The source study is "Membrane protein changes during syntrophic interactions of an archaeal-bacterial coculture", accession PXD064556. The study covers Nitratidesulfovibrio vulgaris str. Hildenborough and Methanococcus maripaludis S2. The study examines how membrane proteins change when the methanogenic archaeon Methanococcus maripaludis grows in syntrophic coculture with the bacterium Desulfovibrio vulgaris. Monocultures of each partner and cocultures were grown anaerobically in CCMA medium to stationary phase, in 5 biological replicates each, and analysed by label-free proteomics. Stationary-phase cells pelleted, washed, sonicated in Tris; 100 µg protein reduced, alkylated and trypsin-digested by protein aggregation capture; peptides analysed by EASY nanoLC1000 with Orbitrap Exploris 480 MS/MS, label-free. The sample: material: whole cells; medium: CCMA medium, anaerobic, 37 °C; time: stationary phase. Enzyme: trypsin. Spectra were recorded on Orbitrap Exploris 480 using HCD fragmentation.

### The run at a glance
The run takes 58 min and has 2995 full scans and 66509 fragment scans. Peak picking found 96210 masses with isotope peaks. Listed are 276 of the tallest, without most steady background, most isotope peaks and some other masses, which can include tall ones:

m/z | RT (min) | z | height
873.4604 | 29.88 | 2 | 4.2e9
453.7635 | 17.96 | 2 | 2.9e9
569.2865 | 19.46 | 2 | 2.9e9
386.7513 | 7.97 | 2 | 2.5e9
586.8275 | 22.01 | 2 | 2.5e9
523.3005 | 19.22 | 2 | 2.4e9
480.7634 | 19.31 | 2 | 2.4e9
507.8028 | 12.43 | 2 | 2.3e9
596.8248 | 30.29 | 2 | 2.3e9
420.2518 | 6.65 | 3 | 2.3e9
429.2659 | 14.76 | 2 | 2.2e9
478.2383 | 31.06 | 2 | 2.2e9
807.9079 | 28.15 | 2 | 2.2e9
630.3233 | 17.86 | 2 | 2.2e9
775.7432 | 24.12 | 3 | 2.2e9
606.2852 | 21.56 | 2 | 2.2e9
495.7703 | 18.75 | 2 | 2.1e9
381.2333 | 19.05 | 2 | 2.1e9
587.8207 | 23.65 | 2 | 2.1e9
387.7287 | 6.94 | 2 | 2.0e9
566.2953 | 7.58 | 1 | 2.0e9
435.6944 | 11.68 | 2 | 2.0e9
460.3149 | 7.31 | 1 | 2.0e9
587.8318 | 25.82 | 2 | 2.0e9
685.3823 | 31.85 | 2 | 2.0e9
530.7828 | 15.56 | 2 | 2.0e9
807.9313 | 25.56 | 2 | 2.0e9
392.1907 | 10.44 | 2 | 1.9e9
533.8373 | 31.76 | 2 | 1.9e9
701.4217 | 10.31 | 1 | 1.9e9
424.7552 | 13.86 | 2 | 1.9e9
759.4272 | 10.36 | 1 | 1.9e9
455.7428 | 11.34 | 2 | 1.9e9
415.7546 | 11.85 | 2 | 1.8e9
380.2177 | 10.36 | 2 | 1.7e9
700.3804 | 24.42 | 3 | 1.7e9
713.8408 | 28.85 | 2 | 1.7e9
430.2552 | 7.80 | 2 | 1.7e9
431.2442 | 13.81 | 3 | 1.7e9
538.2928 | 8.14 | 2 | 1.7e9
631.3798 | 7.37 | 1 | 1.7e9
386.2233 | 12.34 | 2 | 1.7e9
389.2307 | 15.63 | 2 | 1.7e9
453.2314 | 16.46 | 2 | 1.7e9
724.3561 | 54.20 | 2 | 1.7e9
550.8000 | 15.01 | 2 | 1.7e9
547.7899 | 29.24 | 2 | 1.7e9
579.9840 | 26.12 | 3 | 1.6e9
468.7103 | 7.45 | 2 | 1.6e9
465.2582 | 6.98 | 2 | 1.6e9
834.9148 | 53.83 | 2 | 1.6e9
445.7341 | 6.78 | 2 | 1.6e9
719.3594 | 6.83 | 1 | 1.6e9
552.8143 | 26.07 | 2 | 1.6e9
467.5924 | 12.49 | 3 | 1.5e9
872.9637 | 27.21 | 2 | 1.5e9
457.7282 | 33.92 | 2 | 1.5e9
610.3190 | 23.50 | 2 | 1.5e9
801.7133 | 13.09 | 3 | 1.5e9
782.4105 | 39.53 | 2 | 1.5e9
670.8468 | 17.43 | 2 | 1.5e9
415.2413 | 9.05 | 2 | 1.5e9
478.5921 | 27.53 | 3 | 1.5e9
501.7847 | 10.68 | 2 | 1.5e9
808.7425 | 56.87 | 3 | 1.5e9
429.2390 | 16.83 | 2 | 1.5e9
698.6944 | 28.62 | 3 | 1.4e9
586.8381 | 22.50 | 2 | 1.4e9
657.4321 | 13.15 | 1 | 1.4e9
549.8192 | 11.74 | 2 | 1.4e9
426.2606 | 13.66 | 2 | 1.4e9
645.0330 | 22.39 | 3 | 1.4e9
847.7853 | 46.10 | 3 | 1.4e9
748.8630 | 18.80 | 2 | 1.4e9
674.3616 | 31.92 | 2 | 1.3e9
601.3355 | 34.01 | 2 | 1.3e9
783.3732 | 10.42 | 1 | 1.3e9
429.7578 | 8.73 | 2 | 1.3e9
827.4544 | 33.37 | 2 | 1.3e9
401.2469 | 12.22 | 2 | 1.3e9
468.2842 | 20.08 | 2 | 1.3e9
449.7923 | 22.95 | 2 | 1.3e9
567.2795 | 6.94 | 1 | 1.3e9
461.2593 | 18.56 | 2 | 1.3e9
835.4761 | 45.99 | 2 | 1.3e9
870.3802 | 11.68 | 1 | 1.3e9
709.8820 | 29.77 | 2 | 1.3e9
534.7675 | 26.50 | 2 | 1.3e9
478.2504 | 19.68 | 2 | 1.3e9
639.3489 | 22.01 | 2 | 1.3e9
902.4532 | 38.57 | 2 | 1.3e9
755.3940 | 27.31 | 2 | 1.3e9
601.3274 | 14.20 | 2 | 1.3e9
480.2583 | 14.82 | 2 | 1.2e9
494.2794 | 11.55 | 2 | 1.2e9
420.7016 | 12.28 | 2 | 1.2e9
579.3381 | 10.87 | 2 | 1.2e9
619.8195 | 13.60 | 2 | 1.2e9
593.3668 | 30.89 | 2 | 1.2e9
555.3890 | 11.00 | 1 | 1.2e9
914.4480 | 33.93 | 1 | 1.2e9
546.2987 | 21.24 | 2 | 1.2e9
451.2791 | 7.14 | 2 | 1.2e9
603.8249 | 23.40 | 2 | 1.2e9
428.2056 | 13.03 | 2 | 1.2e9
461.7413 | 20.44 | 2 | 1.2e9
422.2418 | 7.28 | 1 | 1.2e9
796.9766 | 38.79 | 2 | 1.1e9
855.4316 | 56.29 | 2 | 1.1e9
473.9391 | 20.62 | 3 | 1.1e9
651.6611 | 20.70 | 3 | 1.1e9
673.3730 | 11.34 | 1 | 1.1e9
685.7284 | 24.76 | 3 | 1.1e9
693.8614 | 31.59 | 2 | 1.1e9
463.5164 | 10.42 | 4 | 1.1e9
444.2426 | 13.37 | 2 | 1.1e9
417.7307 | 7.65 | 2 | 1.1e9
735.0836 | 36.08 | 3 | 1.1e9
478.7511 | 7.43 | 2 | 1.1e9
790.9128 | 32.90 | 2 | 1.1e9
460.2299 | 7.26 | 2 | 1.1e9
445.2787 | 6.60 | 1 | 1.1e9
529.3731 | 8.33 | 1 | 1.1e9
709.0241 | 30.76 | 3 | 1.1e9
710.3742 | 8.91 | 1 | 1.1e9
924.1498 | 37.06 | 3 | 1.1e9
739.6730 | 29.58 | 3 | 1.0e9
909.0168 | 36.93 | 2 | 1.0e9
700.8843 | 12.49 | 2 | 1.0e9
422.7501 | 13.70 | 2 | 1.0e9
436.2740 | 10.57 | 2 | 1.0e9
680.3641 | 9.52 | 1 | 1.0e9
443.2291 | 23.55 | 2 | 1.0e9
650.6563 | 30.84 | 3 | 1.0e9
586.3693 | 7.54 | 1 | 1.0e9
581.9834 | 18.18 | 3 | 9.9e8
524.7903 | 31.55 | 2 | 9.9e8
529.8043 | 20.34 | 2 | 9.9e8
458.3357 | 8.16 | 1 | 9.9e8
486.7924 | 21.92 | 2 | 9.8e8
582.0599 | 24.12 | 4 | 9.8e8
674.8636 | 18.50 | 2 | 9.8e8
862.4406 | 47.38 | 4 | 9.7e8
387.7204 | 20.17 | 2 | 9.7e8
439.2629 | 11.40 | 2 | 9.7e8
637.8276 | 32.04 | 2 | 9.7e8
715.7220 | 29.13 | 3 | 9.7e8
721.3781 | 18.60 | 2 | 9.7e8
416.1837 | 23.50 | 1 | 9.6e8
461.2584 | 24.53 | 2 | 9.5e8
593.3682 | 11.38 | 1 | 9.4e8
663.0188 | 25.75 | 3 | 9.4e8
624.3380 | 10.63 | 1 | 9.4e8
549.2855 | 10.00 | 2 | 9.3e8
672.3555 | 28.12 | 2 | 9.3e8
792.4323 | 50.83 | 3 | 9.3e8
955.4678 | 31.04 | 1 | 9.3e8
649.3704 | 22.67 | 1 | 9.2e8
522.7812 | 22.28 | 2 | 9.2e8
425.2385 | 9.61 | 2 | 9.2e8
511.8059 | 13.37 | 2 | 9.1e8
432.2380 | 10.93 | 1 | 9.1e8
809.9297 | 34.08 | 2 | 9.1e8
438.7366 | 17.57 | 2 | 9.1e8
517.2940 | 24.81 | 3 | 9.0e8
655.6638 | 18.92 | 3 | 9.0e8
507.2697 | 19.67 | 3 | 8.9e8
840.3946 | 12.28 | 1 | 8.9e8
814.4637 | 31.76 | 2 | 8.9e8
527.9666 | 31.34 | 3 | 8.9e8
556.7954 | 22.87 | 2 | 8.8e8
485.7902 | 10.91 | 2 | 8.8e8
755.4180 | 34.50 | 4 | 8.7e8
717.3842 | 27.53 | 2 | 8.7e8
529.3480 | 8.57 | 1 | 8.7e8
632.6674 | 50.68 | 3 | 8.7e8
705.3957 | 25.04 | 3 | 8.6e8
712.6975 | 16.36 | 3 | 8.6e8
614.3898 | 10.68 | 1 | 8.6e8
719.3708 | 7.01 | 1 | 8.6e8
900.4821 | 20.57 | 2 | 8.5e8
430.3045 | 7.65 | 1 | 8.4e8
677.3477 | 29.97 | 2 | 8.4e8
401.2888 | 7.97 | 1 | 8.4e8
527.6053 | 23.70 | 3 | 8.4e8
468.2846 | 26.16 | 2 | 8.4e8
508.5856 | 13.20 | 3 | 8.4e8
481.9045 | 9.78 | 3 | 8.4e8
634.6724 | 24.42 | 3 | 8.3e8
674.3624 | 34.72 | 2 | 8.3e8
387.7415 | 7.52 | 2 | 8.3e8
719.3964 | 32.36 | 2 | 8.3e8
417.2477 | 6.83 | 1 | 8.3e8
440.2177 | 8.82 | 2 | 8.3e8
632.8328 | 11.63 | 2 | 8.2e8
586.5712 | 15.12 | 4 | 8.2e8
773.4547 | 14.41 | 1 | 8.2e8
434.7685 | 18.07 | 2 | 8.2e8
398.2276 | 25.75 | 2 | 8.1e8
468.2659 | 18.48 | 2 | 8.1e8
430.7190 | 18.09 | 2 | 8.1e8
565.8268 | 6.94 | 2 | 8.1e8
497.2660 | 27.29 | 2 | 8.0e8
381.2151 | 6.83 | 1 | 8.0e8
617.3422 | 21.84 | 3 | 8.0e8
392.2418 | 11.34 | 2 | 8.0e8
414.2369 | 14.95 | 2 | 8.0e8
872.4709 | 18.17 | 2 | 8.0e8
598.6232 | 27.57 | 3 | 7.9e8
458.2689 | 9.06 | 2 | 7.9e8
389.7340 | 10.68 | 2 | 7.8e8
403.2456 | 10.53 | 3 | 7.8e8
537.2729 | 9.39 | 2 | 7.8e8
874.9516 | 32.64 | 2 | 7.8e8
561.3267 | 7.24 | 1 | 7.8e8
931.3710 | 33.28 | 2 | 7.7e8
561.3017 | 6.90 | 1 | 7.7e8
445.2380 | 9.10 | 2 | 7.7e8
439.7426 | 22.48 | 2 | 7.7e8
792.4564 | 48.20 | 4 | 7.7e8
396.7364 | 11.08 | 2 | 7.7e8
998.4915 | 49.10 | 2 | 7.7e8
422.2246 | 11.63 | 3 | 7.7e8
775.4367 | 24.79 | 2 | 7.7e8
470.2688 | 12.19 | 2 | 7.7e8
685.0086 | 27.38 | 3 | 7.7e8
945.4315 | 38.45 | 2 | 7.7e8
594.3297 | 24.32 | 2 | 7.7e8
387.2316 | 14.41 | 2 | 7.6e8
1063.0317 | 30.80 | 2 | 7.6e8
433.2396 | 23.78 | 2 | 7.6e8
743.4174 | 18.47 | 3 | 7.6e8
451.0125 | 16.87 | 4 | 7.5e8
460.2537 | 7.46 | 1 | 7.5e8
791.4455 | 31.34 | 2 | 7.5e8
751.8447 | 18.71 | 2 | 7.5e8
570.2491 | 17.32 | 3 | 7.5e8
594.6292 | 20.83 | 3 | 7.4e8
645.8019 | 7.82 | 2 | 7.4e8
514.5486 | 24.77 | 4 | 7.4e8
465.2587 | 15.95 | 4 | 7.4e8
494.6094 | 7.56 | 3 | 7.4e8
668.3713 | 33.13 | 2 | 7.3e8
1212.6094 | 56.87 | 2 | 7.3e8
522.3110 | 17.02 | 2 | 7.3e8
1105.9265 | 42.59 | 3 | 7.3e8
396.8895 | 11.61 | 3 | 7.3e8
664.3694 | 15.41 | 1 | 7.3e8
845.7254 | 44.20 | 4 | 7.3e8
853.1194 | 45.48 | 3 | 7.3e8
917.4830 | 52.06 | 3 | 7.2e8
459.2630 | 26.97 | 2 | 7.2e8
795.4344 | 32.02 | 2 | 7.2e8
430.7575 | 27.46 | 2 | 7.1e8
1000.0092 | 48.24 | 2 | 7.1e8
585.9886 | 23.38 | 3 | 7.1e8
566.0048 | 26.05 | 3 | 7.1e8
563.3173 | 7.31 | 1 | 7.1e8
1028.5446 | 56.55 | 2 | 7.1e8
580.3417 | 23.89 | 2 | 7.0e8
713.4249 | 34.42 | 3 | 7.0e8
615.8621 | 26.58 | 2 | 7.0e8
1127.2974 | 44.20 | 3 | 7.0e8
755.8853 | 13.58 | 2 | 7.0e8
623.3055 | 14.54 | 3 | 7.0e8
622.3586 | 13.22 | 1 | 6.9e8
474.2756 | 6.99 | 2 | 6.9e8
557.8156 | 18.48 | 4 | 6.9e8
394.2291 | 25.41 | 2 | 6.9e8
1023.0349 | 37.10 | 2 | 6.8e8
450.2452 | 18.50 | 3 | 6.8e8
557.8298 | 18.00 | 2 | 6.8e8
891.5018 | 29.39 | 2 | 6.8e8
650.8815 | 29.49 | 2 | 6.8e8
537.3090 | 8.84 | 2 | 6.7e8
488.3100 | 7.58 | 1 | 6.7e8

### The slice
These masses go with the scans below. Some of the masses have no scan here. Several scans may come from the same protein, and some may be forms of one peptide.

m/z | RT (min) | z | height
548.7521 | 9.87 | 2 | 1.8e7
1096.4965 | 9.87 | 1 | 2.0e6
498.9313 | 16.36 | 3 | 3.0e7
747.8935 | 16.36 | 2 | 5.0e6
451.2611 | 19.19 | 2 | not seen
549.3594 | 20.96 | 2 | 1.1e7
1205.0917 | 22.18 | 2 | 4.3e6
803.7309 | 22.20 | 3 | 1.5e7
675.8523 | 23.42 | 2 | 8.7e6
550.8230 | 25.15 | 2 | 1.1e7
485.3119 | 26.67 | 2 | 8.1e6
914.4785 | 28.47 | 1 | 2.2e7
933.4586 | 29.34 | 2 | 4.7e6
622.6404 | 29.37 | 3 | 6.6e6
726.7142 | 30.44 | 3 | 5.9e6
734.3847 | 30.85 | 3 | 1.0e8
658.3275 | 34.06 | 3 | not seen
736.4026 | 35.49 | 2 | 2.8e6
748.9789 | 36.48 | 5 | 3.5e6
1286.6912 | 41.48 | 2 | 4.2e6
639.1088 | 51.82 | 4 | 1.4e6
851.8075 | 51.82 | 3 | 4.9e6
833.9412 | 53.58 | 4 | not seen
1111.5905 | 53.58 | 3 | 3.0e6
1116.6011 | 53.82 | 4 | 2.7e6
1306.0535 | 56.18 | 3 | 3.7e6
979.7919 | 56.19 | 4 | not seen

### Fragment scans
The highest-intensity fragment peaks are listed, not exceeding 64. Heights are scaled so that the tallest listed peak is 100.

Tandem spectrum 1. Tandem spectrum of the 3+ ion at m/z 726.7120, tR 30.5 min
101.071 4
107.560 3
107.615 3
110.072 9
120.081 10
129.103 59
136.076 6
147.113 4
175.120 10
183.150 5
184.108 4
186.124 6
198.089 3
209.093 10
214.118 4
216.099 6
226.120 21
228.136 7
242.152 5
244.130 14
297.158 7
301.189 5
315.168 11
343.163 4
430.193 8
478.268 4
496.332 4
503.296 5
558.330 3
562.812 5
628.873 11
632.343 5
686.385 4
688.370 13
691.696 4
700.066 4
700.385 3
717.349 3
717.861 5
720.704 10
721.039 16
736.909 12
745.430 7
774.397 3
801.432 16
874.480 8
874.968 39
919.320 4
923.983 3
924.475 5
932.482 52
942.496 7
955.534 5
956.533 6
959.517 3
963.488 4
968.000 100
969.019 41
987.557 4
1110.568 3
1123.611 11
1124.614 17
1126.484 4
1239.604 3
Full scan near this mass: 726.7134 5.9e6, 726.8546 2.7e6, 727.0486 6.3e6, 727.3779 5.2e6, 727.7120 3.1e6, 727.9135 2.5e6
Sequence: DKADFETDRILEIEQVTR
Confidence in the match: secure, 99%
Source protein: Adenylosuccinate lyase (purB, Q727B3, Nitratidesulfovibrio vulgaris)
Peak assignments:
y1: 175.120
y4: 503.296
y5: 632.343
y6: 745.430
y8: 987.557
y10++: 628.873
y11++: 686.385
y12++: 736.909
y13++: 801.432
y14++: 874.968
y15++: 932.482
y16++: 968.000
y17+++: 688.370
b2: 244.130
b3: 315.168
b4: 430.193
b12++: 717.349
b2-H2O: 226.120
b3-H2O: 297.158
precursor-H2O+++: 720.704
precursor-NH3+++: 721.039
int. QV: 228.136
Imm-Q: 101.071
Imm-F: 120.081

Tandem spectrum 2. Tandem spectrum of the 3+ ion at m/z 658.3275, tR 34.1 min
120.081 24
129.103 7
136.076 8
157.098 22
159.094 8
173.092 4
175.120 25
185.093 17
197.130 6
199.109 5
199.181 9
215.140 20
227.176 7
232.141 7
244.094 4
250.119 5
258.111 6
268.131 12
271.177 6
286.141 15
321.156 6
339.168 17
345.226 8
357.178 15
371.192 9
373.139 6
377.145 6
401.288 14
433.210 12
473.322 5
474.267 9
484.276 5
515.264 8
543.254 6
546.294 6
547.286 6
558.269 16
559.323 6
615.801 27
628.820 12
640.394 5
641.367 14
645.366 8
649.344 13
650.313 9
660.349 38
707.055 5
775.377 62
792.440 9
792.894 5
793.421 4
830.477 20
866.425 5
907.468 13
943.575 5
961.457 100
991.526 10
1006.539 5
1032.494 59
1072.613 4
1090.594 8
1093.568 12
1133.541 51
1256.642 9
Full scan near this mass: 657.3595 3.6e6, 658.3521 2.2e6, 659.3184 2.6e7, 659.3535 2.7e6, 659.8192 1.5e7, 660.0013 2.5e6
Sequence: EIFNNVYSVDFGDGLKR
Confidence in the match: probable, 85%
Source protein: a variant or close relative of Fibrillarin-like rRNA/tRNA 2'-O-methyltransferase (flpA, Q6LZM7, Methanococcus maripaludis)
Peak assignments:
y1: 175.120
y4: 473.322
y6: 645.366
y7: 792.440
y8: 907.468
y9: 1006.539
y10: 1093.568
y10++: 547.286
y11: 1256.642
y11++: 628.820
a2: 215.140
Imm-F: 120.081
Imm-Y: 136.076
Likely also present: SPTAWDWELGR (2+, m/z 659.32): b2 185.093, y2 232.141, b3 286.141, y3 345.226, b4 357.178, y4 474.267, y5 660.349, y6 775.377, y7 961.457, y8 1032.494, y9 1133.541

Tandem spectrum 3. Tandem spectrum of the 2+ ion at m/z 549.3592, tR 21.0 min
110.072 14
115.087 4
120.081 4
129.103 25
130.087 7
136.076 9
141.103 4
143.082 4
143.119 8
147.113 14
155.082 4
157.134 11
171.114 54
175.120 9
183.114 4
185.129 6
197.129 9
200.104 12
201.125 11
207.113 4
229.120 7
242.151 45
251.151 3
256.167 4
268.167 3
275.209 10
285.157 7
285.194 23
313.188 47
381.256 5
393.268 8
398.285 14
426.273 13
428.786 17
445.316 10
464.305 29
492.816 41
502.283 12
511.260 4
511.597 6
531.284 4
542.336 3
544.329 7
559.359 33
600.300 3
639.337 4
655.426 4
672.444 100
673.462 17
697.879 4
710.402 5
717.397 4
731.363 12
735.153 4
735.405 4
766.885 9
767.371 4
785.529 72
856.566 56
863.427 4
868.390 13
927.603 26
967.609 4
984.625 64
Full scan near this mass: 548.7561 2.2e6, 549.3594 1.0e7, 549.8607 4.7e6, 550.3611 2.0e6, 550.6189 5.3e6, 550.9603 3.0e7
Sequence: LGAAIINGLKK
Confidence in the match: secure, 99%
Source protein: Fibrillarin-like rRNA/tRNA 2'-O-methyltransferase (flpA, Q6LZM7, Methanococcus maripaludis)
Peak assignments:
y1: 147.113
y2: 275.209
y4: 445.316
y5: 559.359
y6: 672.444
y7: 785.529
y7++: 393.268
y8: 856.566
y8++: 428.786
y9: 927.603
y9++: 464.305
y10: 984.625
y10++: 492.816
b2: 171.114
b3: 242.151
b4: 313.188
b5: 426.273
y1-H2O: 129.103
y1-NH3: 130.087
y5-NH3: 542.336
a2: 143.119
a4: 285.194
int. AA-CO: 115.087
int. AA: 143.082
int. AI-CO: 157.134
int. AI: 185.129
int. GAA: 200.104
int. AAI: 256.167
int. ING: 285.157

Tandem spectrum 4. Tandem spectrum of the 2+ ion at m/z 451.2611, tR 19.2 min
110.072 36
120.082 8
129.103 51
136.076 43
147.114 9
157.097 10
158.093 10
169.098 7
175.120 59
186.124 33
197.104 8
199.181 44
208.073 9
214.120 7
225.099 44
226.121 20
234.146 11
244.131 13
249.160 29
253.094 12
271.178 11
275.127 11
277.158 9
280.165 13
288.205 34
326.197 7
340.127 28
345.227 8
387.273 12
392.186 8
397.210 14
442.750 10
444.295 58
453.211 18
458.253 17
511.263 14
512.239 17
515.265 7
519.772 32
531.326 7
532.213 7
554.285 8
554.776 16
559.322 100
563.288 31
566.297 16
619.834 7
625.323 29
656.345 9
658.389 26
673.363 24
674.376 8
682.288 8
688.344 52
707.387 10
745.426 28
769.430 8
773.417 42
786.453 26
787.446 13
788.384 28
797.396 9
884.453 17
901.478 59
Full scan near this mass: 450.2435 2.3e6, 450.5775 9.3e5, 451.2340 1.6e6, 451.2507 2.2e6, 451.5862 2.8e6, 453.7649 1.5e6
Sequence: KDALEGIR
Confidence in the match: probable, 90%
Source protein: Adenylosuccinate lyase (purB, Q727B3, Nitratidesulfovibrio vulgaris)
Peak assignments:
y1: 175.120
y2: 288.205
y3: 345.227
y6: 658.389
y7: 773.417
b2: 244.131
y1-NH3: 158.093
y2-NH3: 271.178
b2-H2O: 226.121
precursor-NH3++: 442.750

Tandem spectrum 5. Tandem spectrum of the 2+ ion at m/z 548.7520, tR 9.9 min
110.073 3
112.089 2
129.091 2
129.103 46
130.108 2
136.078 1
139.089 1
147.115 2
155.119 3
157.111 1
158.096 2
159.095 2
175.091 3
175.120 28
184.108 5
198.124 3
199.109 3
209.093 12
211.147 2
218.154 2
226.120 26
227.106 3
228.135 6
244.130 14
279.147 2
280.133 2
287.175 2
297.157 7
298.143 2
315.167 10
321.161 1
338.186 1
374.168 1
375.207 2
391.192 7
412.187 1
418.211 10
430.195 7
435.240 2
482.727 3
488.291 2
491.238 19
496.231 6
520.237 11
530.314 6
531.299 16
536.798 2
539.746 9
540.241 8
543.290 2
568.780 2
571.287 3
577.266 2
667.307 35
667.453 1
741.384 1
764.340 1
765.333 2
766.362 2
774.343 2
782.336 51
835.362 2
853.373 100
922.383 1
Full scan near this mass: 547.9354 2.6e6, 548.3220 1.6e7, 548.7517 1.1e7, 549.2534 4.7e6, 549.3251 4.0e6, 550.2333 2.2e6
Against scan 1, the neutral mass is about 1081.62 Da lighter. The peaks in common include that scan's b2, b3, b4 and y1.
Sequence: DKADFETDR
Confidence in the match: secure, 99%
Source protein: Adenylosuccinate lyase (purB, Q727B3, Nitratidesulfovibrio vulgaris)
Peak assignments:
y1: 175.120
y3: 391.192
y4: 520.237
y5: 667.307
y6: 782.336
y7: 853.373
y8++: 491.238
b2: 244.130
b3: 315.167
b4: 430.195
b5: 577.266
b8: 922.383
y1-NH3: 158.096
y3-NH3: 374.168
y7-H2O: 835.362
y8-NH3++: 482.727
b2-H2O: 226.120
b2-NH3: 227.106
b3-H2O: 297.157
b3-NH3: 298.143
b4-H2O: 412.187
b5-H2O++: 280.133
a3: 287.175
precursor-H2O++: 539.746
precursor-NH3++: 540.241
Imm-R-NH3: 112.089

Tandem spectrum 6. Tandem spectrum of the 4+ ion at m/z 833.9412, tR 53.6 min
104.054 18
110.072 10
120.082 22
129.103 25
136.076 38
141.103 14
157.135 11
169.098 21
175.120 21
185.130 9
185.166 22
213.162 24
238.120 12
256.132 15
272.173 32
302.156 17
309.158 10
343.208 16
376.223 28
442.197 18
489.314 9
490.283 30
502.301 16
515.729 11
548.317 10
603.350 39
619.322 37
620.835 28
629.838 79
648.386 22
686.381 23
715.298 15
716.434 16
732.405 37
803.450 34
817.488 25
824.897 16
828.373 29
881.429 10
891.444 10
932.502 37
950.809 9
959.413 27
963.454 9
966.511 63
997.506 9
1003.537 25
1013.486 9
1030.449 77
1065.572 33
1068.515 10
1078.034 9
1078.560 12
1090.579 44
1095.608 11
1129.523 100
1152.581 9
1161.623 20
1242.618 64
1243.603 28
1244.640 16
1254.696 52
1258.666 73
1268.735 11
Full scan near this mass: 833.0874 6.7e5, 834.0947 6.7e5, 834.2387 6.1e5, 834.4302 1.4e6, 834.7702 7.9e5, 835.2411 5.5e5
Sequence: VLYLGASAGTTPSHVADIAENSLVYALEFAPR
Confidence in the match: probable, 90%
Source protein: Fibrillarin-like rRNA/tRNA 2'-O-methyltransferase (flpA, Q6LZM7, Methanococcus maripaludis)
Peak assignments:
y1: 175.120
y2: 272.173
y3: 343.208
y4: 490.283
y5: 619.322
y6: 732.405
y7: 803.450
y8: 966.511
y9: 1065.572
y31+++: 1078.560
b2: 213.162
b3: 376.223
b4: 489.314
b22++: 1078.034
y10-NH3: 1161.623
y23-NH3++: 1242.618
b7-H2O: 686.381
a2: 185.166
Imm-H: 110.072
Imm-F: 120.082
Imm-Y: 136.076

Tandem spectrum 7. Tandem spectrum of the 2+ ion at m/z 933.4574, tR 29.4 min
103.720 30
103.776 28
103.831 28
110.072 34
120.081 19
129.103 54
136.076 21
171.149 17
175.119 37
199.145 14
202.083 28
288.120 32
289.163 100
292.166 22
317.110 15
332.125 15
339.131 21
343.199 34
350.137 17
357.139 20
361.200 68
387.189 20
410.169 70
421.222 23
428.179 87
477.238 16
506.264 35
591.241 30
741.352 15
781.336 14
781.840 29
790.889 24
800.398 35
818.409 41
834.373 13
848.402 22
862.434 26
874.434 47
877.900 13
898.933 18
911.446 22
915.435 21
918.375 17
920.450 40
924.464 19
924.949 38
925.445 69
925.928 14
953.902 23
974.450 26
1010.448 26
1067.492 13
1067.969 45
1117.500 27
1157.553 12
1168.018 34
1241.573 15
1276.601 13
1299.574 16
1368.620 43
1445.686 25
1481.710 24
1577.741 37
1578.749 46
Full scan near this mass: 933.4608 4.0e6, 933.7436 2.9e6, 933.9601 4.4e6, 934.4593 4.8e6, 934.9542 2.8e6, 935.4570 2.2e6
Sequence: YTRPEMGNIWTLDNR
Confidence in the match: uncertain, 60%
Source protein: Adenylosuccinate lyase (purB, Q727B3, Nitratidesulfovibrio vulgaris), if the peptide is right
Peak assignments:
y1: 175.119
y2: 289.163
y12: 1445.686
b3: 421.222
b13: 1577.741
precursor-NH3++: 924.949
Imm-Y: 136.076
precursor-NH3++ isotope: 925.445
b13 isotope: 1578.749

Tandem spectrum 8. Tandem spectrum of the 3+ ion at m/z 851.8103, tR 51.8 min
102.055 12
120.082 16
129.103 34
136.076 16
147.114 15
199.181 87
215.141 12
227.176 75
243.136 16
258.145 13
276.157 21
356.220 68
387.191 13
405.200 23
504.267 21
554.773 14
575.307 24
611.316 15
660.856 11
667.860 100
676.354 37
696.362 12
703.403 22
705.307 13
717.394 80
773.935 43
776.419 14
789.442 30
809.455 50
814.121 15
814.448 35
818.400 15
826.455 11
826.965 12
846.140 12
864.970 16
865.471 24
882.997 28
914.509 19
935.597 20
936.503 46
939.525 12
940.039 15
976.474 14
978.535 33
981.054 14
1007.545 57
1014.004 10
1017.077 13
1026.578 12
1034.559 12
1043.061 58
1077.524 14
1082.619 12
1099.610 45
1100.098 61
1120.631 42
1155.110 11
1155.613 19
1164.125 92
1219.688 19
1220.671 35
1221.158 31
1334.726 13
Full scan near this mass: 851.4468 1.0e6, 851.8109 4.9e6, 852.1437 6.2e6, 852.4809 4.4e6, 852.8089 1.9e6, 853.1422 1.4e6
Sequence: ILEIEQVTRHDVIAFLTAVEEK
Confidence in the match: secure, 99%
Source protein: Adenylosuccinate lyase (purB, Q727B3, Nitratidesulfovibrio vulgaris)
Peak assignments:
y1: 147.114
y2: 276.157
y3: 405.200
y4: 504.267
y5: 575.307
y6: 676.354
y7: 789.442
y8: 936.503
y9: 1007.545
y10: 1120.631
y14++: 814.448
y15++: 864.970
y16++: 914.509
y17++: 978.535
y18++: 1043.061
y19++: 1099.610
y20++: 1164.125
y20+++: 776.419
y21++: 1220.671
b2: 227.176
b3: 356.220
b9: 1082.619
b10: 1219.688
b11: 1334.726
b11++: 667.860
b12++: 717.394
b13++: 773.935
b14++: 809.455
b15++: 882.997
b16++: 939.525
y1-H2O: 129.103
y2-H2O: 258.145
y3-H2O: 387.191
y20-H2O++: 1155.110
y20-NH3++: 1155.613
b17-H2O++: 981.054
a2: 199.181
precursor-NH3+++: 846.140
int. LT: 215.141
int. LE: 243.136
Imm-E: 102.055
Imm-F: 120.082
y15++ isotope: 865.471

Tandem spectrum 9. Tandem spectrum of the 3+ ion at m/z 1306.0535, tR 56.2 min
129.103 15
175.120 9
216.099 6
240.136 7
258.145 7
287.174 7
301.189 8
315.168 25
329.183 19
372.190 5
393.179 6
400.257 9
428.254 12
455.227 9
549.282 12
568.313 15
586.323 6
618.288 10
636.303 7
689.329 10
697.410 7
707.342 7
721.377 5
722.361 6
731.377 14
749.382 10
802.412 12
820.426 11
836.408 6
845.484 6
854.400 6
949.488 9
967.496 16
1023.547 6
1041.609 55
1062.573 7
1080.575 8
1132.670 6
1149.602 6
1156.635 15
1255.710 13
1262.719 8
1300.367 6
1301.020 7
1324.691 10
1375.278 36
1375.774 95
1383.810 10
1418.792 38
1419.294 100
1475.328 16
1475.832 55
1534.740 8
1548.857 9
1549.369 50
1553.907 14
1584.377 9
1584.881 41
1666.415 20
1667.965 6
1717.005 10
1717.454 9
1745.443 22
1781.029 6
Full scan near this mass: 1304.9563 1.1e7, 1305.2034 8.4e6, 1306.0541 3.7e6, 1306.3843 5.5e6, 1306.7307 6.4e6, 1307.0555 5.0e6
Sequence: ISGAVGTYAFLSPEMEAIALDLIGLKVDPVSTQIIQR
Confidence in the match: probable, 90%
Source protein: Adenylosuccinate lyase (purB, Q727B3, Nitratidesulfovibrio vulgaris)
Peak assignments:
y1: 175.120
y7: 845.484
y9: 1041.609
y10: 1156.635
y11: 1255.710
y12: 1383.810
y14: 1553.907
y25++: 1375.278
y26++: 1418.792
y27++: 1475.328
y28++: 1548.857
y29++: 1584.377
b3: 258.145
b4: 329.183
b5: 428.254
b7: 586.323
b8: 749.382
b9: 820.426
b10: 967.496
b11: 1080.575
b3-H2O: 240.136
b7-H2O: 568.313
b8-H2O: 731.377
b9-H2O: 802.412
b10-H2O: 949.488
b11-H2O: 1062.573
b12-H2O: 1149.602
a4: 301.189
a5: 400.257
precursor-NH3+++: 1300.367
int. SGA: 216.099
int. SGAV: 315.168
int. GTYA: 393.179
y25++ isotope: 1375.774
y26++ isotope: 1419.294

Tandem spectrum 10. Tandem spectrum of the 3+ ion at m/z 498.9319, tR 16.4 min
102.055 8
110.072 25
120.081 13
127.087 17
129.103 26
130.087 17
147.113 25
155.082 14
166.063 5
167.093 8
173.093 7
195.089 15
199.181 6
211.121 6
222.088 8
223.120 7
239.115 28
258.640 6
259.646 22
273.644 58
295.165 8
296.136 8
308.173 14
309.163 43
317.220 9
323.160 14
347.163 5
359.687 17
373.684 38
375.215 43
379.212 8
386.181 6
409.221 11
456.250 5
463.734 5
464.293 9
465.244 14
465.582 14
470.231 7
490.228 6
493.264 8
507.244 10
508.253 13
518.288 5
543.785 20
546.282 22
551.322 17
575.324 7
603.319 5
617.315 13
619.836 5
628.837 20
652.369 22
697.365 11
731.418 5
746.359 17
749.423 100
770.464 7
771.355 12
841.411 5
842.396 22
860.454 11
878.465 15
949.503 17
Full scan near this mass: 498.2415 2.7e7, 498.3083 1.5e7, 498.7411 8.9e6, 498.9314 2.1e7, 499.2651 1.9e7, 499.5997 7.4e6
Sequence: THGIHAEPTSFGLK
Confidence in the match: secure, 99%
Source protein: Adenylosuccinate lyase (purB, Q727B3, Nitratidesulfovibrio vulgaris)
Peak assignments:
y1: 147.113
y3: 317.220
y4: 464.293
y5: 551.322
y6: 652.369
y7: 749.423
y7++: 375.215
y8: 878.465
y9: 949.503
y10++: 543.785
y12++: 628.837
y13++: 697.365
y13+++: 465.244
b2: 239.115
b3: 296.136
b4: 409.221
b5: 546.282
b5++: 273.644
b6: 617.315
b6++: 309.163
b7: 746.359
b7++: 373.684
y1-H2O: 129.103
y1-NH3: 130.087
y7-H2O: 731.418
y8-H2O: 860.454
y12-H2O++: 619.836
b9-H2O++: 463.734
b10-H2O++: 507.244
a2: 211.121
a5: 518.288
int. HG-CO: 167.093
int. HG: 195.089
int. HGI: 308.173
int. GIHA: 379.212
int. PTSFG: 490.228
int. PTSFGL: 603.319
Imm-E: 102.055
Imm-H: 110.072
Imm-F: 120.081
y13+++ isotope: 465.582

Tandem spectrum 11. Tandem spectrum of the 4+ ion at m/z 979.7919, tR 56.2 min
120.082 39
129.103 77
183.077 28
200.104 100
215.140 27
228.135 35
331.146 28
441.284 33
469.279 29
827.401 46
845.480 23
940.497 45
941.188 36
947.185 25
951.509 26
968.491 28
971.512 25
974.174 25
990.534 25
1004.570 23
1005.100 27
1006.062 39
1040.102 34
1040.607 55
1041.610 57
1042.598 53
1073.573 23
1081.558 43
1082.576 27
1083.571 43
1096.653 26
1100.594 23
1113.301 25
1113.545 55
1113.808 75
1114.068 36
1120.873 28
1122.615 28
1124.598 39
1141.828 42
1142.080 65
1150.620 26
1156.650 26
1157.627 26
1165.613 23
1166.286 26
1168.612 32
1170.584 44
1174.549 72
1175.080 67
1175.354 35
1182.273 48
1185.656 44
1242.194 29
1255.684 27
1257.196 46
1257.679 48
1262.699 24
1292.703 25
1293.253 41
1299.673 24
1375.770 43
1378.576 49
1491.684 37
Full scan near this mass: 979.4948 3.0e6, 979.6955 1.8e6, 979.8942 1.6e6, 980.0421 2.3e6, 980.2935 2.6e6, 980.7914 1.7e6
The same neutral mass as scan 9, at another charge and at about the same time. Recurring here: scan 9's y7, y9, y10 and y11.
Sequence: ISGAVGTYAFLSPEMEAIALDLIGLKVDPVSTQIIQR
Confidence in the match: uncertain, 60%
Source protein: Adenylosuccinate lyase (purB, Q727B3, Nitratidesulfovibrio vulgaris), if the peptide is right
Peak assignments:
y7: 845.480
y9: 1041.610
y10: 1156.650
y11: 1255.684
y19++: 1040.102
y20++: 1096.653
y36++++: 951.509
Imm-F: 120.082
y19++ isotope: 1040.607

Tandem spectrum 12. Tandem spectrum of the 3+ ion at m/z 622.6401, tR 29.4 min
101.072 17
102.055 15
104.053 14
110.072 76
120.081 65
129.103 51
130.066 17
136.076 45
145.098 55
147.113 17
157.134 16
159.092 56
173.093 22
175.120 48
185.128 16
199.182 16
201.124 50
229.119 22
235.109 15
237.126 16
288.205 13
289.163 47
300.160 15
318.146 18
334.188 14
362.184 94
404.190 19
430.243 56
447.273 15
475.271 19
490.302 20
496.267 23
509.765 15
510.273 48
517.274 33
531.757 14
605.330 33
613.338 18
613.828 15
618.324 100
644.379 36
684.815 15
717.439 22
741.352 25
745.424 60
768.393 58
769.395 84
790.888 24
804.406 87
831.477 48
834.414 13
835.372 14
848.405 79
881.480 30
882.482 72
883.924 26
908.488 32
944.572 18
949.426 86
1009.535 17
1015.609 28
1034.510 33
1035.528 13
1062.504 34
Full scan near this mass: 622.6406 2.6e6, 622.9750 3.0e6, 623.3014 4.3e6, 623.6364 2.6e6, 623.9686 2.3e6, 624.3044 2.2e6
Sequence: YTRPEMGNIWTLDNR
Confidence in the match: secure, 99%
Source protein: Adenylosuccinate lyase (purB, Q727B3, Nitratidesulfovibrio vulgaris)
Peak assignments:
y1: 175.120
y2: 289.163
y3: 404.190
y4: 517.274
y5: 618.324
y6: 804.406
b7: 835.372
b8: 949.426
b9: 1062.504
b9++: 531.757
a2: 237.126
a9: 1034.510
Imm-E: 102.055
Imm-M: 104.053
Imm-Y: 136.076
Imm-W: 159.092

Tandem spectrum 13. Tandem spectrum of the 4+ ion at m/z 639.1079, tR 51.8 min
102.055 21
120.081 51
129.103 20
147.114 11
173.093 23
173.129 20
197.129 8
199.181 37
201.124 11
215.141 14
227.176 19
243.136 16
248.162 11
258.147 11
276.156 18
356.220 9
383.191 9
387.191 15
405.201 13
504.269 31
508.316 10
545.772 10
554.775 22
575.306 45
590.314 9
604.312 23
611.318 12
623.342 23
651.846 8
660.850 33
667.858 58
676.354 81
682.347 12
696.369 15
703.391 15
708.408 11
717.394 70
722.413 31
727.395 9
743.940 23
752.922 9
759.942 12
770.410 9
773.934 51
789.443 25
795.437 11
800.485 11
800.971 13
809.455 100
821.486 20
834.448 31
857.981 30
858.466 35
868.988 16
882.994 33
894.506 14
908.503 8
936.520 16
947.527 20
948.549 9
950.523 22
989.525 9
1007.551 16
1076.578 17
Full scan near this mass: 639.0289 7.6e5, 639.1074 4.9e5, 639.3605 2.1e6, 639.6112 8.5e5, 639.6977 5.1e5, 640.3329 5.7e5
Same neutral mass as scan 8, in a different charge state and at about the same time. The peaks in common include scan 8's y1, y2, y3, y4, y5, y6, y7 and y9.
Sequence: ILEIEQVTRHDVIAFLTAVEEK
Confidence in the match: secure, 98%
Source protein: Adenylosuccinate lyase (purB, Q727B3, Nitratidesulfovibrio vulgaris)
Peak assignments:
y1: 147.114
y2: 276.156
y3: 405.201
y4: 504.269
y5: 575.306
y6: 676.354
y7: 789.443
y9: 1007.551
b2: 227.176
b3: 356.220
b11++: 667.858
b12++: 717.394
b13++: 773.934
b14++: 809.455
b15++: 882.994
y1-H2O: 129.103
y2-H2O: 258.147
y3-H2O: 387.191
y9-H2O: 989.525
y13-H2O++: 727.395
b8-H2O: 908.503
a2: 199.181
int. TA: 173.093
int. VT-CO: 173.129
int. LT-H2O: 197.129
int. VT: 201.124
int. LT: 215.141
int. LE: 243.136
Imm-E: 102.055
Imm-F: 120.081

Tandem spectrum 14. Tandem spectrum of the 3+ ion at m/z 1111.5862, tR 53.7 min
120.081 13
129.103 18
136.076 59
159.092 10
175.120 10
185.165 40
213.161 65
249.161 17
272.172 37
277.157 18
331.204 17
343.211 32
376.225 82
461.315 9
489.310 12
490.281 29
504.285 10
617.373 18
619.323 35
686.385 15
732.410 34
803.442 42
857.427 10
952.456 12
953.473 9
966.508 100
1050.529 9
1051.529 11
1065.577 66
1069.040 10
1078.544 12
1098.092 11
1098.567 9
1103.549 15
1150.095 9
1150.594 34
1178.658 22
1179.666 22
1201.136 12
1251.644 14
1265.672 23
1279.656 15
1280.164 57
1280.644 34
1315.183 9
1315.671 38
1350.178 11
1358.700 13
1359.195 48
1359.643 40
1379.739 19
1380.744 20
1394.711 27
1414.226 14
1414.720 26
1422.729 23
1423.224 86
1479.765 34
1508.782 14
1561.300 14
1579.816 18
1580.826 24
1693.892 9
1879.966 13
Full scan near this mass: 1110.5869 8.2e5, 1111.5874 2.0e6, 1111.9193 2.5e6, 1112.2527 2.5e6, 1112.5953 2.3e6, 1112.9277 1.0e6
The same neutral mass as scan 6, in a different charge state and at about the same time. Recurring here: scan 6's y2, y3, y4, y5, y6, y7, y8 and y9.
Sequence: VLYLGASAGTTPSHVADIAENSLVYALEFAPR
Confidence in the match: secure, 99%
Source protein: Fibrillarin-like rRNA/tRNA 2'-O-methyltransferase (flpA, Q6LZM7, Methanococcus maripaludis)
Peak assignments:
y1: 175.120
y2: 272.172
y3: 343.211
y4: 490.281
y5: 619.323
y6: 732.410
y7: 803.442
y8: 966.508
y9: 1065.577
y10: 1178.658
y12: 1379.739
y13: 1508.782
y14: 1579.816
y21++: 1150.095
y24++: 1279.656
y25++: 1315.183
y26++: 1358.700
y28++: 1422.729
b2: 213.161
b3: 376.225
b4: 489.310
b6: 617.373
y26-NH3++: 1350.178
b7-H2O: 686.385
b22-H2O++: 1069.040
a2: 185.165
a4: 461.315
int. LY-CO: 249.161
int. LY: 277.157
Imm-F: 120.081
Imm-Y: 136.076
y10 isotope: 1179.666
y12 isotope: 1380.744
y14 isotope: 1580.826

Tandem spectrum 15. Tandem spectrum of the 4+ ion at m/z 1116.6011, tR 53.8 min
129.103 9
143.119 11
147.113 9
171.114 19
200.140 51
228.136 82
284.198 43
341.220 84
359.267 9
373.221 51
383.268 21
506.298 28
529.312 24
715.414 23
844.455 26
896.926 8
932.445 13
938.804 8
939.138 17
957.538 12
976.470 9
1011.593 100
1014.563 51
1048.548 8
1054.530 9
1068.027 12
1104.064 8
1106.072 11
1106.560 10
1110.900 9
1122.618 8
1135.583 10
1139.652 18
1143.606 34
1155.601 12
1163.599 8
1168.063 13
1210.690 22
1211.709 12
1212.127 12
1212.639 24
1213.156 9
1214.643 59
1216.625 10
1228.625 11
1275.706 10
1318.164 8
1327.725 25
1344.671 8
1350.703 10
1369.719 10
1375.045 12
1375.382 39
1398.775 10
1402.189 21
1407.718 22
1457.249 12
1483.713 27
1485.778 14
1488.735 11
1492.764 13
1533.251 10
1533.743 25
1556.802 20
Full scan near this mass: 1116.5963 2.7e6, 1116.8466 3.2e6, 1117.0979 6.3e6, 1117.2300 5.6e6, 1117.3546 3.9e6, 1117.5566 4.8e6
Sequence: NLIPVLGDANRPQDYSNIVEKVDVIFEDVAQPNQAEILVK
Confidence in the match: uncertain, 60%
Source protein: Fibrillarin-like rRNA/tRNA 2'-O-methyltransferase (flpA, Q6LZM7, Methanococcus maripaludis), if the peptide is right
Peak assignments:
y1: 147.113
y3: 359.267
y9: 1011.593
y9++: 506.298
y10: 1139.652
y11: 1210.690
y32+++: 1214.643
y37+++: 1375.045
b2: 228.136
b3: 341.220
y1-H2O: 129.103
y10-NH3: 1122.618
b14-H2O: 1485.778
a2: 200.140
y37+++ isotope: 1375.382
Likely also present: AVIVYDTMWHSTEKMASAIAEGLESVGVPTR (3+, m/z 1116.90): b2 171.114, b3 284.198, y3 373.221, b4 383.268, y5 529.312, y7 715.414, y8 844.455, y9 957.538, y10 1014.563, y11 1143.606, y13 1327.725, y14 1398.775

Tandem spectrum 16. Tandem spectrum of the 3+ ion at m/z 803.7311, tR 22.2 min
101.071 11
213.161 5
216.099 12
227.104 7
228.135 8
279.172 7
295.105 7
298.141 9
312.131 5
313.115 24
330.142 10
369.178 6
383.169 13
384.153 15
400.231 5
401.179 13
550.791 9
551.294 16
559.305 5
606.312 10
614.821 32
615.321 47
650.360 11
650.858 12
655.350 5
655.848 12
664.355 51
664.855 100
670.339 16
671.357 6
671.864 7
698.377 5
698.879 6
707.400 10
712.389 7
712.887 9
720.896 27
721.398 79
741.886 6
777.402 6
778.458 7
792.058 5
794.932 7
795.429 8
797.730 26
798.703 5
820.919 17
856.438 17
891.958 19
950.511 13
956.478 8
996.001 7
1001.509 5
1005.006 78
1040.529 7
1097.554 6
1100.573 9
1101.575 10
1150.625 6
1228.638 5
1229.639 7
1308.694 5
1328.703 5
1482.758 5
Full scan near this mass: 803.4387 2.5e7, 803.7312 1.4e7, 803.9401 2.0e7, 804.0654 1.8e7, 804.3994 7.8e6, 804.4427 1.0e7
Sequence: QSNAPEAASASSGTSLGDKVTQFR
Confidence in the match: secure, 99%
Source protein: Protein translocase subunit SecE (secE, Q727D3, Nitratidesulfovibrio vulgaris)
Peak assignments:
y4: 551.294
y5: 650.360
y6: 778.458
y8: 950.511
y10: 1150.625
y12: 1308.694
y14: 1482.758
y14++: 741.886
y15++: 777.402
y16++: 820.919
y17++: 856.438
y18++: 891.958
y19++: 956.478
y20++: 1005.006
y21++: 1040.529
y22++: 1097.554
b2: 216.099
b3: 330.142
b4: 401.179
y20-H2O++: 996.001
b3-H2O: 312.131
b3-NH3: 313.115
b4-H2O: 383.169
b4-NH3: 384.153
a1: 101.071
precursor-H2O+++: 797.730
int. APE: 298.141
int. APEA: 369.178
Likely also present: RKDKESEQVQVLF (2+, m/z 803.44): y2 279.172, b3 400.231, b8 1001.509, b9 1100.573, b10 1228.638

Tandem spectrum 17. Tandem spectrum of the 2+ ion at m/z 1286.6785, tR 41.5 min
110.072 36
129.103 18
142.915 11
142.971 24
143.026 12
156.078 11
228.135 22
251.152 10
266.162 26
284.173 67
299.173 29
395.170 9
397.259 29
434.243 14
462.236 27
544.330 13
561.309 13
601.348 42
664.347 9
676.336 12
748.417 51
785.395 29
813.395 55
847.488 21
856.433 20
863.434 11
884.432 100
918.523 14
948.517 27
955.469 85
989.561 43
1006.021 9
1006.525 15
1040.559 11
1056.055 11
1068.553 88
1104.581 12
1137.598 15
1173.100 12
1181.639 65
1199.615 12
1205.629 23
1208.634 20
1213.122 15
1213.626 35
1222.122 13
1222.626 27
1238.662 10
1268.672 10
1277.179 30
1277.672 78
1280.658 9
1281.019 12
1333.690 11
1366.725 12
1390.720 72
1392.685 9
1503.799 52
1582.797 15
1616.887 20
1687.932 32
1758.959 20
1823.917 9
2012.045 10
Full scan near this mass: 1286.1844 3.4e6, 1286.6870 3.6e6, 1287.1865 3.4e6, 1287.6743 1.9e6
Sequence: no peptide assigned

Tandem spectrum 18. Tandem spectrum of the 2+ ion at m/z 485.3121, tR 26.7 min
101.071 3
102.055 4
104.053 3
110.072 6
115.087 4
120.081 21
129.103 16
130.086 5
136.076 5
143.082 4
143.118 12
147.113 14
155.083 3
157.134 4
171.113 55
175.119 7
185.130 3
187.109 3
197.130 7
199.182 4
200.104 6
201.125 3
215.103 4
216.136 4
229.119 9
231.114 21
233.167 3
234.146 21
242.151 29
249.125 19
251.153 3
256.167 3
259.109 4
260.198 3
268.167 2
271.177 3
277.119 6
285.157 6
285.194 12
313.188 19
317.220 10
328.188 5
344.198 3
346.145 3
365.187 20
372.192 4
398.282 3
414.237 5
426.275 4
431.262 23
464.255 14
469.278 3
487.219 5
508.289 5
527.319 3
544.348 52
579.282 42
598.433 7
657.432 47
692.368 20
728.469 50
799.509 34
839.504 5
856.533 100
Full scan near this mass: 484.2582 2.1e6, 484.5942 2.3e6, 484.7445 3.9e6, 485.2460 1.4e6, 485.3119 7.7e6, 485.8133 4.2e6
Relative to scan 3, the neutral mass is about 128.09 Da lighter. The peaks in common include that scan's b2, b3, b4, b5 and y1. Shifted by that mass: scan 3's y4 to 317.220 (y3 here), y5 to 431.262 (y4 here), y6 to 544.348 (y5 here), y7 to 657.432 (y6 here), y8 to 728.469 (y7 here).
Sequence: LGAAIINGLK
Confidence in the match: secure, 99%
Source protein: Fibrillarin-like rRNA/tRNA 2'-O-methyltransferase (flpA, Q6LZM7, Methanococcus maripaludis)
Peak assignments:
y1: 147.113
y2: 260.198
y3: 317.220
y4: 431.262
y5: 544.348
y6: 657.432
y7: 728.469
y8: 799.509
y9: 856.533
b2: 171.113
b3: 242.151
b4: 313.188
b5: 426.275
y1-H2O: 129.103
y1-NH3: 130.086
y4-NH3: 414.237
y5-NH3: 527.319
y9-NH3: 839.504
a2: 143.118
a4: 285.194
int. AA-CO: 115.087
int. AA: 143.082
int. AI-CO: 157.134
int. AI: 185.130
int. GAA: 200.104
int. AAI: 256.167
int. ING: 285.157

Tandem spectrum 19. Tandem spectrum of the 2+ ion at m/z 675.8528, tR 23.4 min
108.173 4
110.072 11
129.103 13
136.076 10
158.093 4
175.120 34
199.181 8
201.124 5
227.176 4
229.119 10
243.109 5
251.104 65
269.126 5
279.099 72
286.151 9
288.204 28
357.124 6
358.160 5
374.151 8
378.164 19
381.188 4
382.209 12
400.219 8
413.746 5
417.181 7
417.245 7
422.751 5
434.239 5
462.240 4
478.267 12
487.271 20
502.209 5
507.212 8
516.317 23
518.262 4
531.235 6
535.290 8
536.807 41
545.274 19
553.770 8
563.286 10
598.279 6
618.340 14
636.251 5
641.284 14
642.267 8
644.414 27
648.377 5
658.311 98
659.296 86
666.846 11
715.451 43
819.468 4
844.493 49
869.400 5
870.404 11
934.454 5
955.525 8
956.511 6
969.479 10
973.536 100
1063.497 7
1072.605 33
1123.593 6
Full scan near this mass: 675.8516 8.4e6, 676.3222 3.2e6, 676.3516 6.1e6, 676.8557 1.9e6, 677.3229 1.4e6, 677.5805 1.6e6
Sequence: DYVEEAKVELR
Confidence in the match: secure, 99%
Source protein: Protein translocase subunit SecE (secE, Q727D3, Nitratidesulfovibrio vulgaris)
Peak assignments:
y1: 175.120
y2: 288.204
y3: 417.245
y4: 516.317
y5: 644.414
y6: 715.451
y7: 844.493
y7++: 422.751
y8: 973.536
y8++: 487.271
y9: 1072.605
y9++: 536.807
y10++: 618.340
b2: 279.099
b3: 378.164
b4: 507.212
b5: 636.251
b8: 934.454
b9: 1063.497
y1-NH3: 158.093
y3-NH3: 400.219
y7-H2O++: 413.746
y8-H2O: 955.525
y8-NH3: 956.511
y8-H2O++: 478.267
a2: 251.104
precursor-H2O++: 666.846
int. VE-CO: 201.124
int. VE: 229.119
int. VEE: 358.160
Imm-Y: 136.076

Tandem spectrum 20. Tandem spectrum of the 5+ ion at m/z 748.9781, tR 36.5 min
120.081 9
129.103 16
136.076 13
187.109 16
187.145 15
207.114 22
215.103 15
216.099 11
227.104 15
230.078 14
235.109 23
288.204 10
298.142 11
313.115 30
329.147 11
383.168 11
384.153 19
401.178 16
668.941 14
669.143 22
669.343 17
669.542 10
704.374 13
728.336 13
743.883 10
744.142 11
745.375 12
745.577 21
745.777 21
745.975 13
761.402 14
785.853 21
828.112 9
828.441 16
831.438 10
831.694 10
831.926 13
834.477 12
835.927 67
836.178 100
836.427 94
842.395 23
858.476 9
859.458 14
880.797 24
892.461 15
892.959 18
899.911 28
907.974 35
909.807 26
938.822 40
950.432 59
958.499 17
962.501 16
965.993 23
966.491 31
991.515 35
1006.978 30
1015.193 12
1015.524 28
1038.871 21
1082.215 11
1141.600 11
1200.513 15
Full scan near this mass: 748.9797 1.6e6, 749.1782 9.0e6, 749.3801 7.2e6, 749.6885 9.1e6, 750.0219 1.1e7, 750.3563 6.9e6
Sequence: QSNAPEAASASSGTSLGDKVTQFRDYVEEAKVELR
Confidence in the match: probable, 90%
Source protein: Protein translocase subunit SecE (secE, Q727D3, Nitratidesulfovibrio vulgaris)
Peak assignments:
y2: 288.204
y16++: 991.515
y19++: 1141.600
y19+++: 761.402
y21+++: 828.112
y23+++: 880.797
y24+++: 909.807
y25+++: 938.822
y26+++: 962.501
y28+++: 1015.193
y29+++: 1038.871
b2: 216.099
b4: 401.178
b3-NH3: 313.115
b4-H2O: 383.168
b4-NH3: 384.153
precursor-H2O^5: 745.375
precursor-NH3^5: 745.577
int. APE: 298.142
Imm-F: 120.081
Imm-Y: 136.076
precursor-NH3^5 isotope: 745.777
precursor-NH3^5 2nd isotope: 745.975
y21+++ isotope: 828.441
y28+++ isotope: 1015.524

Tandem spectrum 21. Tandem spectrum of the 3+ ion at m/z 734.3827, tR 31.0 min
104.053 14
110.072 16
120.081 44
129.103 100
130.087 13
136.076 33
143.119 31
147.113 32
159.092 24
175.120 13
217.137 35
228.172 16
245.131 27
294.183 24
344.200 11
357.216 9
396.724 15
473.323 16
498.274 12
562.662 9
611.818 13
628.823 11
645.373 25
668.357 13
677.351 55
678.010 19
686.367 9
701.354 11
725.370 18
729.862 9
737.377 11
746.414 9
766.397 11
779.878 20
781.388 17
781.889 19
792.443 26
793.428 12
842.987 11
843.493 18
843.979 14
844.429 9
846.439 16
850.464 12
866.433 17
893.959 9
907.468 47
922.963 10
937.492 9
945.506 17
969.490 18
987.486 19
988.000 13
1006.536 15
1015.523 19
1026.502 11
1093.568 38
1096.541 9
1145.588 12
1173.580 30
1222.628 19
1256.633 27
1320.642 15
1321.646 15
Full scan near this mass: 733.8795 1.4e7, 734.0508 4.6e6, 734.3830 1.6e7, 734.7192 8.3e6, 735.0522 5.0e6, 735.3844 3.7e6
Sequence: VKEIFDNVYSVDFGDGLKR
Confidence in the match: secure, 99%
Source protein: Fibrillarin-like rRNA/tRNA 2'-O-methyltransferase (flpA, Q6LZM7, Methanococcus maripaludis)
Peak assignments:
y1: 175.120
y4: 473.323
y6: 645.373
y7: 792.443
y7++: 396.724
y8: 907.468
y9: 1006.536
y10: 1093.568
y11: 1256.633
y11++: 628.823
y15++: 866.433
y16++: 922.963
y17++: 987.486
b2: 228.172
b3: 357.216
b7: 846.439
b8: 945.506
Imm-F: 120.081
Imm-Y: 136.076
Likely also present: MLGIDRGPEGFFK (2+, m/z 733.88): y1 147.113, b2 245.131, y2 294.183, y4 498.274, b6 686.367, y7 781.388, y8 937.492, b9 969.490, b11 1173.580, y11 1222.628, b12 1320.642

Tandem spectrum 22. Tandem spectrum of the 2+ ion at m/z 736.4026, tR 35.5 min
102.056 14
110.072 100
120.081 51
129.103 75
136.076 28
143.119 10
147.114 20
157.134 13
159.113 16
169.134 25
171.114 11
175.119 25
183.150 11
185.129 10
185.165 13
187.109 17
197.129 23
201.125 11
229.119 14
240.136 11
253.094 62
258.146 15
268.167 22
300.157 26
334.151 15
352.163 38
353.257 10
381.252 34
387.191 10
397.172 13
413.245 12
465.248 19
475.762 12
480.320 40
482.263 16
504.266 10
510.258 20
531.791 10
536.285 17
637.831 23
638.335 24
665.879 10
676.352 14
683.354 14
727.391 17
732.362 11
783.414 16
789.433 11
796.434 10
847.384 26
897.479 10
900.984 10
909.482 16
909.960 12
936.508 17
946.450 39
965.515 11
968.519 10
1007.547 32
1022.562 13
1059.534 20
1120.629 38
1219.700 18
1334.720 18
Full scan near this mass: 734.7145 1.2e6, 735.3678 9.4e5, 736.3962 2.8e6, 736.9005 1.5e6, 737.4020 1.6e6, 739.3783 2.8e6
Compared with scan 13, this peptide measures about 1081.61 Da lighter. Shared peaks include that scan's y1, y4, y6, y7 and y9.
Sequence: HDVIAFLTAVEEK
Confidence in the match: probable, 90%
Source protein: Adenylosuccinate lyase (purB, Q727B3, Nitratidesulfovibrio vulgaris)
Peak assignments:
y1: 147.114
y4: 504.266
y6: 676.352
y7: 789.433
y8: 936.508
y9: 1007.547
y10: 1120.629
y11: 1219.700
y12: 1334.720
b2: 253.094
b3: 352.163
b4: 465.248
b5: 536.285
b6: 683.354
b7: 796.434
b8: 897.479
b9: 968.519
y1-H2O: 129.103
y2-H2O: 258.146
y3-H2O: 387.191
b3-H2O: 334.151
b9-H2O++: 475.762
precursor-H2O++: 727.391
int. AV-CO: 143.119
int. AV: 171.114
int. VE-CO: 201.125
int. VE: 229.119
Imm-E: 102.056
Imm-H: 110.072
Imm-F: 120.081
Likely also present: ALDLLVDEDELAR (2+, m/z 736.39): y1 175.119, b2 185.129, b3 300.157, y7 847.384, y8 946.450, y9 1059.534

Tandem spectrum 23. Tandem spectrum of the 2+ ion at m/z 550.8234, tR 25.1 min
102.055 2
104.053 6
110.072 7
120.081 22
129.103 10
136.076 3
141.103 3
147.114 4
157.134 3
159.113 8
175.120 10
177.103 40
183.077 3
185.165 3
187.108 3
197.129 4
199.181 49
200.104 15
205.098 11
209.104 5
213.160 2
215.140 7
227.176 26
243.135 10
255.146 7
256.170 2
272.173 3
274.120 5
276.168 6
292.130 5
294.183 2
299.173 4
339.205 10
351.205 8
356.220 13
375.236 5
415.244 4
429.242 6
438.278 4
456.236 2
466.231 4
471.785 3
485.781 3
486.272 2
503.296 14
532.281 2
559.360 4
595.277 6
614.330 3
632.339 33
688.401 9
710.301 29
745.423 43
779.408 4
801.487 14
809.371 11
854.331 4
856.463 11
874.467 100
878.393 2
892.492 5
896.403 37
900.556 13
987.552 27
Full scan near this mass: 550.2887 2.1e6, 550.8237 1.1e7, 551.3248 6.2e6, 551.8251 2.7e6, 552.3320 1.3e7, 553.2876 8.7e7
Against scan 1, this peptide measures about 1077.48 Da lighter. The peaks in common include that scan's y1, y4, y5, y6 and y8.
Sequence: ILEIEQVTR
Confidence in the match: secure, 99%
Source protein: Adenylosuccinate lyase (purB, Q727B3, Nitratidesulfovibrio vulgaris)
Peak assignments:
y1: 175.120
y2: 276.168
y3: 375.236
y4: 503.296
y5: 632.339
y6: 745.423
y7: 874.467
y8: 987.552
b2: 227.176
b3: 356.220
y4-NH3: 486.272
y5-H2O: 614.330
y7-H2O: 856.463
a2: 199.181
int. LE-CO: 215.140
int. LE: 243.135
Imm-E: 102.055
Likely also present: GFSVDEDGFK (2+, m/z 550.75): y1 147.114, b2 205.098, b3 292.130, y2 294.183, y3 351.205, y4 466.231, y5 595.277, y6 710.301, y7 809.371, y8 896.403

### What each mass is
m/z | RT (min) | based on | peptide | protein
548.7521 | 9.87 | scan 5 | DKADFETDR | purB
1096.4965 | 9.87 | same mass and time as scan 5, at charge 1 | DKADFETDR | purB
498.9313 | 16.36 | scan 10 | THGIHAEPTSFGLK | purB
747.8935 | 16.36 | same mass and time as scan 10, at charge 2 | THGIHAEPTSFGLK | purB
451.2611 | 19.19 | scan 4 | KDALEGIR | purB
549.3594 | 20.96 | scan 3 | LGAAIINGLKK | flpA
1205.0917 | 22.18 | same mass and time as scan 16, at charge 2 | QSNAPEAASASSGTSLGDKVTQFR | secE
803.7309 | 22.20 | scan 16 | QSNAPEAASASSGTSLGDKVTQFR | secE
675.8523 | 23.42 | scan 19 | DYVEEAKVELR | secE
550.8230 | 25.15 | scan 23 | ILEIEQVTR | purB
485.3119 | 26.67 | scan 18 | LGAAIINGLK | flpA
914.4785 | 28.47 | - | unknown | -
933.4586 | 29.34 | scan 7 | YTRPEMGNIWTLDNR (uncertain) | purB, if the peptide is right
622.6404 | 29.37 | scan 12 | YTRPEMGNIWTLDNR | purB
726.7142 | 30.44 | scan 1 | DKADFETDRILEIEQVTR | purB
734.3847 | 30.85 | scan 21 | VKEIFDNVYSVDFGDGLKR | flpA
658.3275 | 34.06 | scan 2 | EIFNNVYSVDFGDGLKR | a variant or close relative of flpA
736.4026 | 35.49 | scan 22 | HDVIAFLTAVEEK | purB
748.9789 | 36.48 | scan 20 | QSNAPEAASASSGTSLGDKVTQFRDYVEEAKVELR | secE
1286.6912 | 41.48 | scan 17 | unknown | -
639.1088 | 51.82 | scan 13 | ILEIEQVTRHDVIAFLTAVEEK | purB
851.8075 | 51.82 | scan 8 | ILEIEQVTRHDVIAFLTAVEEK | purB
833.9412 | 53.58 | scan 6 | VLYLGASAGTTPSHVADIAENSLVYALEFAPR | flpA
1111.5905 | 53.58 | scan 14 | VLYLGASAGTTPSHVADIAENSLVYALEFAPR | flpA
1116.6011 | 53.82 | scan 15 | NLIPVLGDANRPQDYSNIVEKVDVIFEDVAQPNQAEILVK (uncertain) | flpA, if the peptide is right
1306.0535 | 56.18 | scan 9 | ISGAVGTYAFLSPEMEAIALDLIGLKVDPVSTQIIQR | purB
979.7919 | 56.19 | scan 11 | ISGAVGTYAFLSPEMEAIALDLIGLKVDPVSTQIIQR (uncertain) | purB, if the peptide is right

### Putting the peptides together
- Scans 1, 4, 5, 8, 9, 10, 12, 13, 22 and 23: 9 peptides of Adenylosuccinate lyase (purB, Q727B3, Nitratidesulfovibrio vulgaris). These scans cover residues 5-19, 50-80, 140-153, 169-176 and 180-216 of its 430 residues. Scans 7 and 11 may belong here too.
- Scans 2, 3, 6, 14, 18 and 21: 5 peptides of Fibrillarin-like rRNA/tRNA 2'-O-methyltransferase (flpA, Q6LZM7, Methanococcus maripaludis) or of its close relatives. Scan 15 may belong here too.
- Scans 16, 19 and 20: 3 peptides of Protein translocase subunit SecE (secE, Q727D3, Nitratidesulfovibrio vulgaris). These scans cover residues 5-39 of its 83 residues.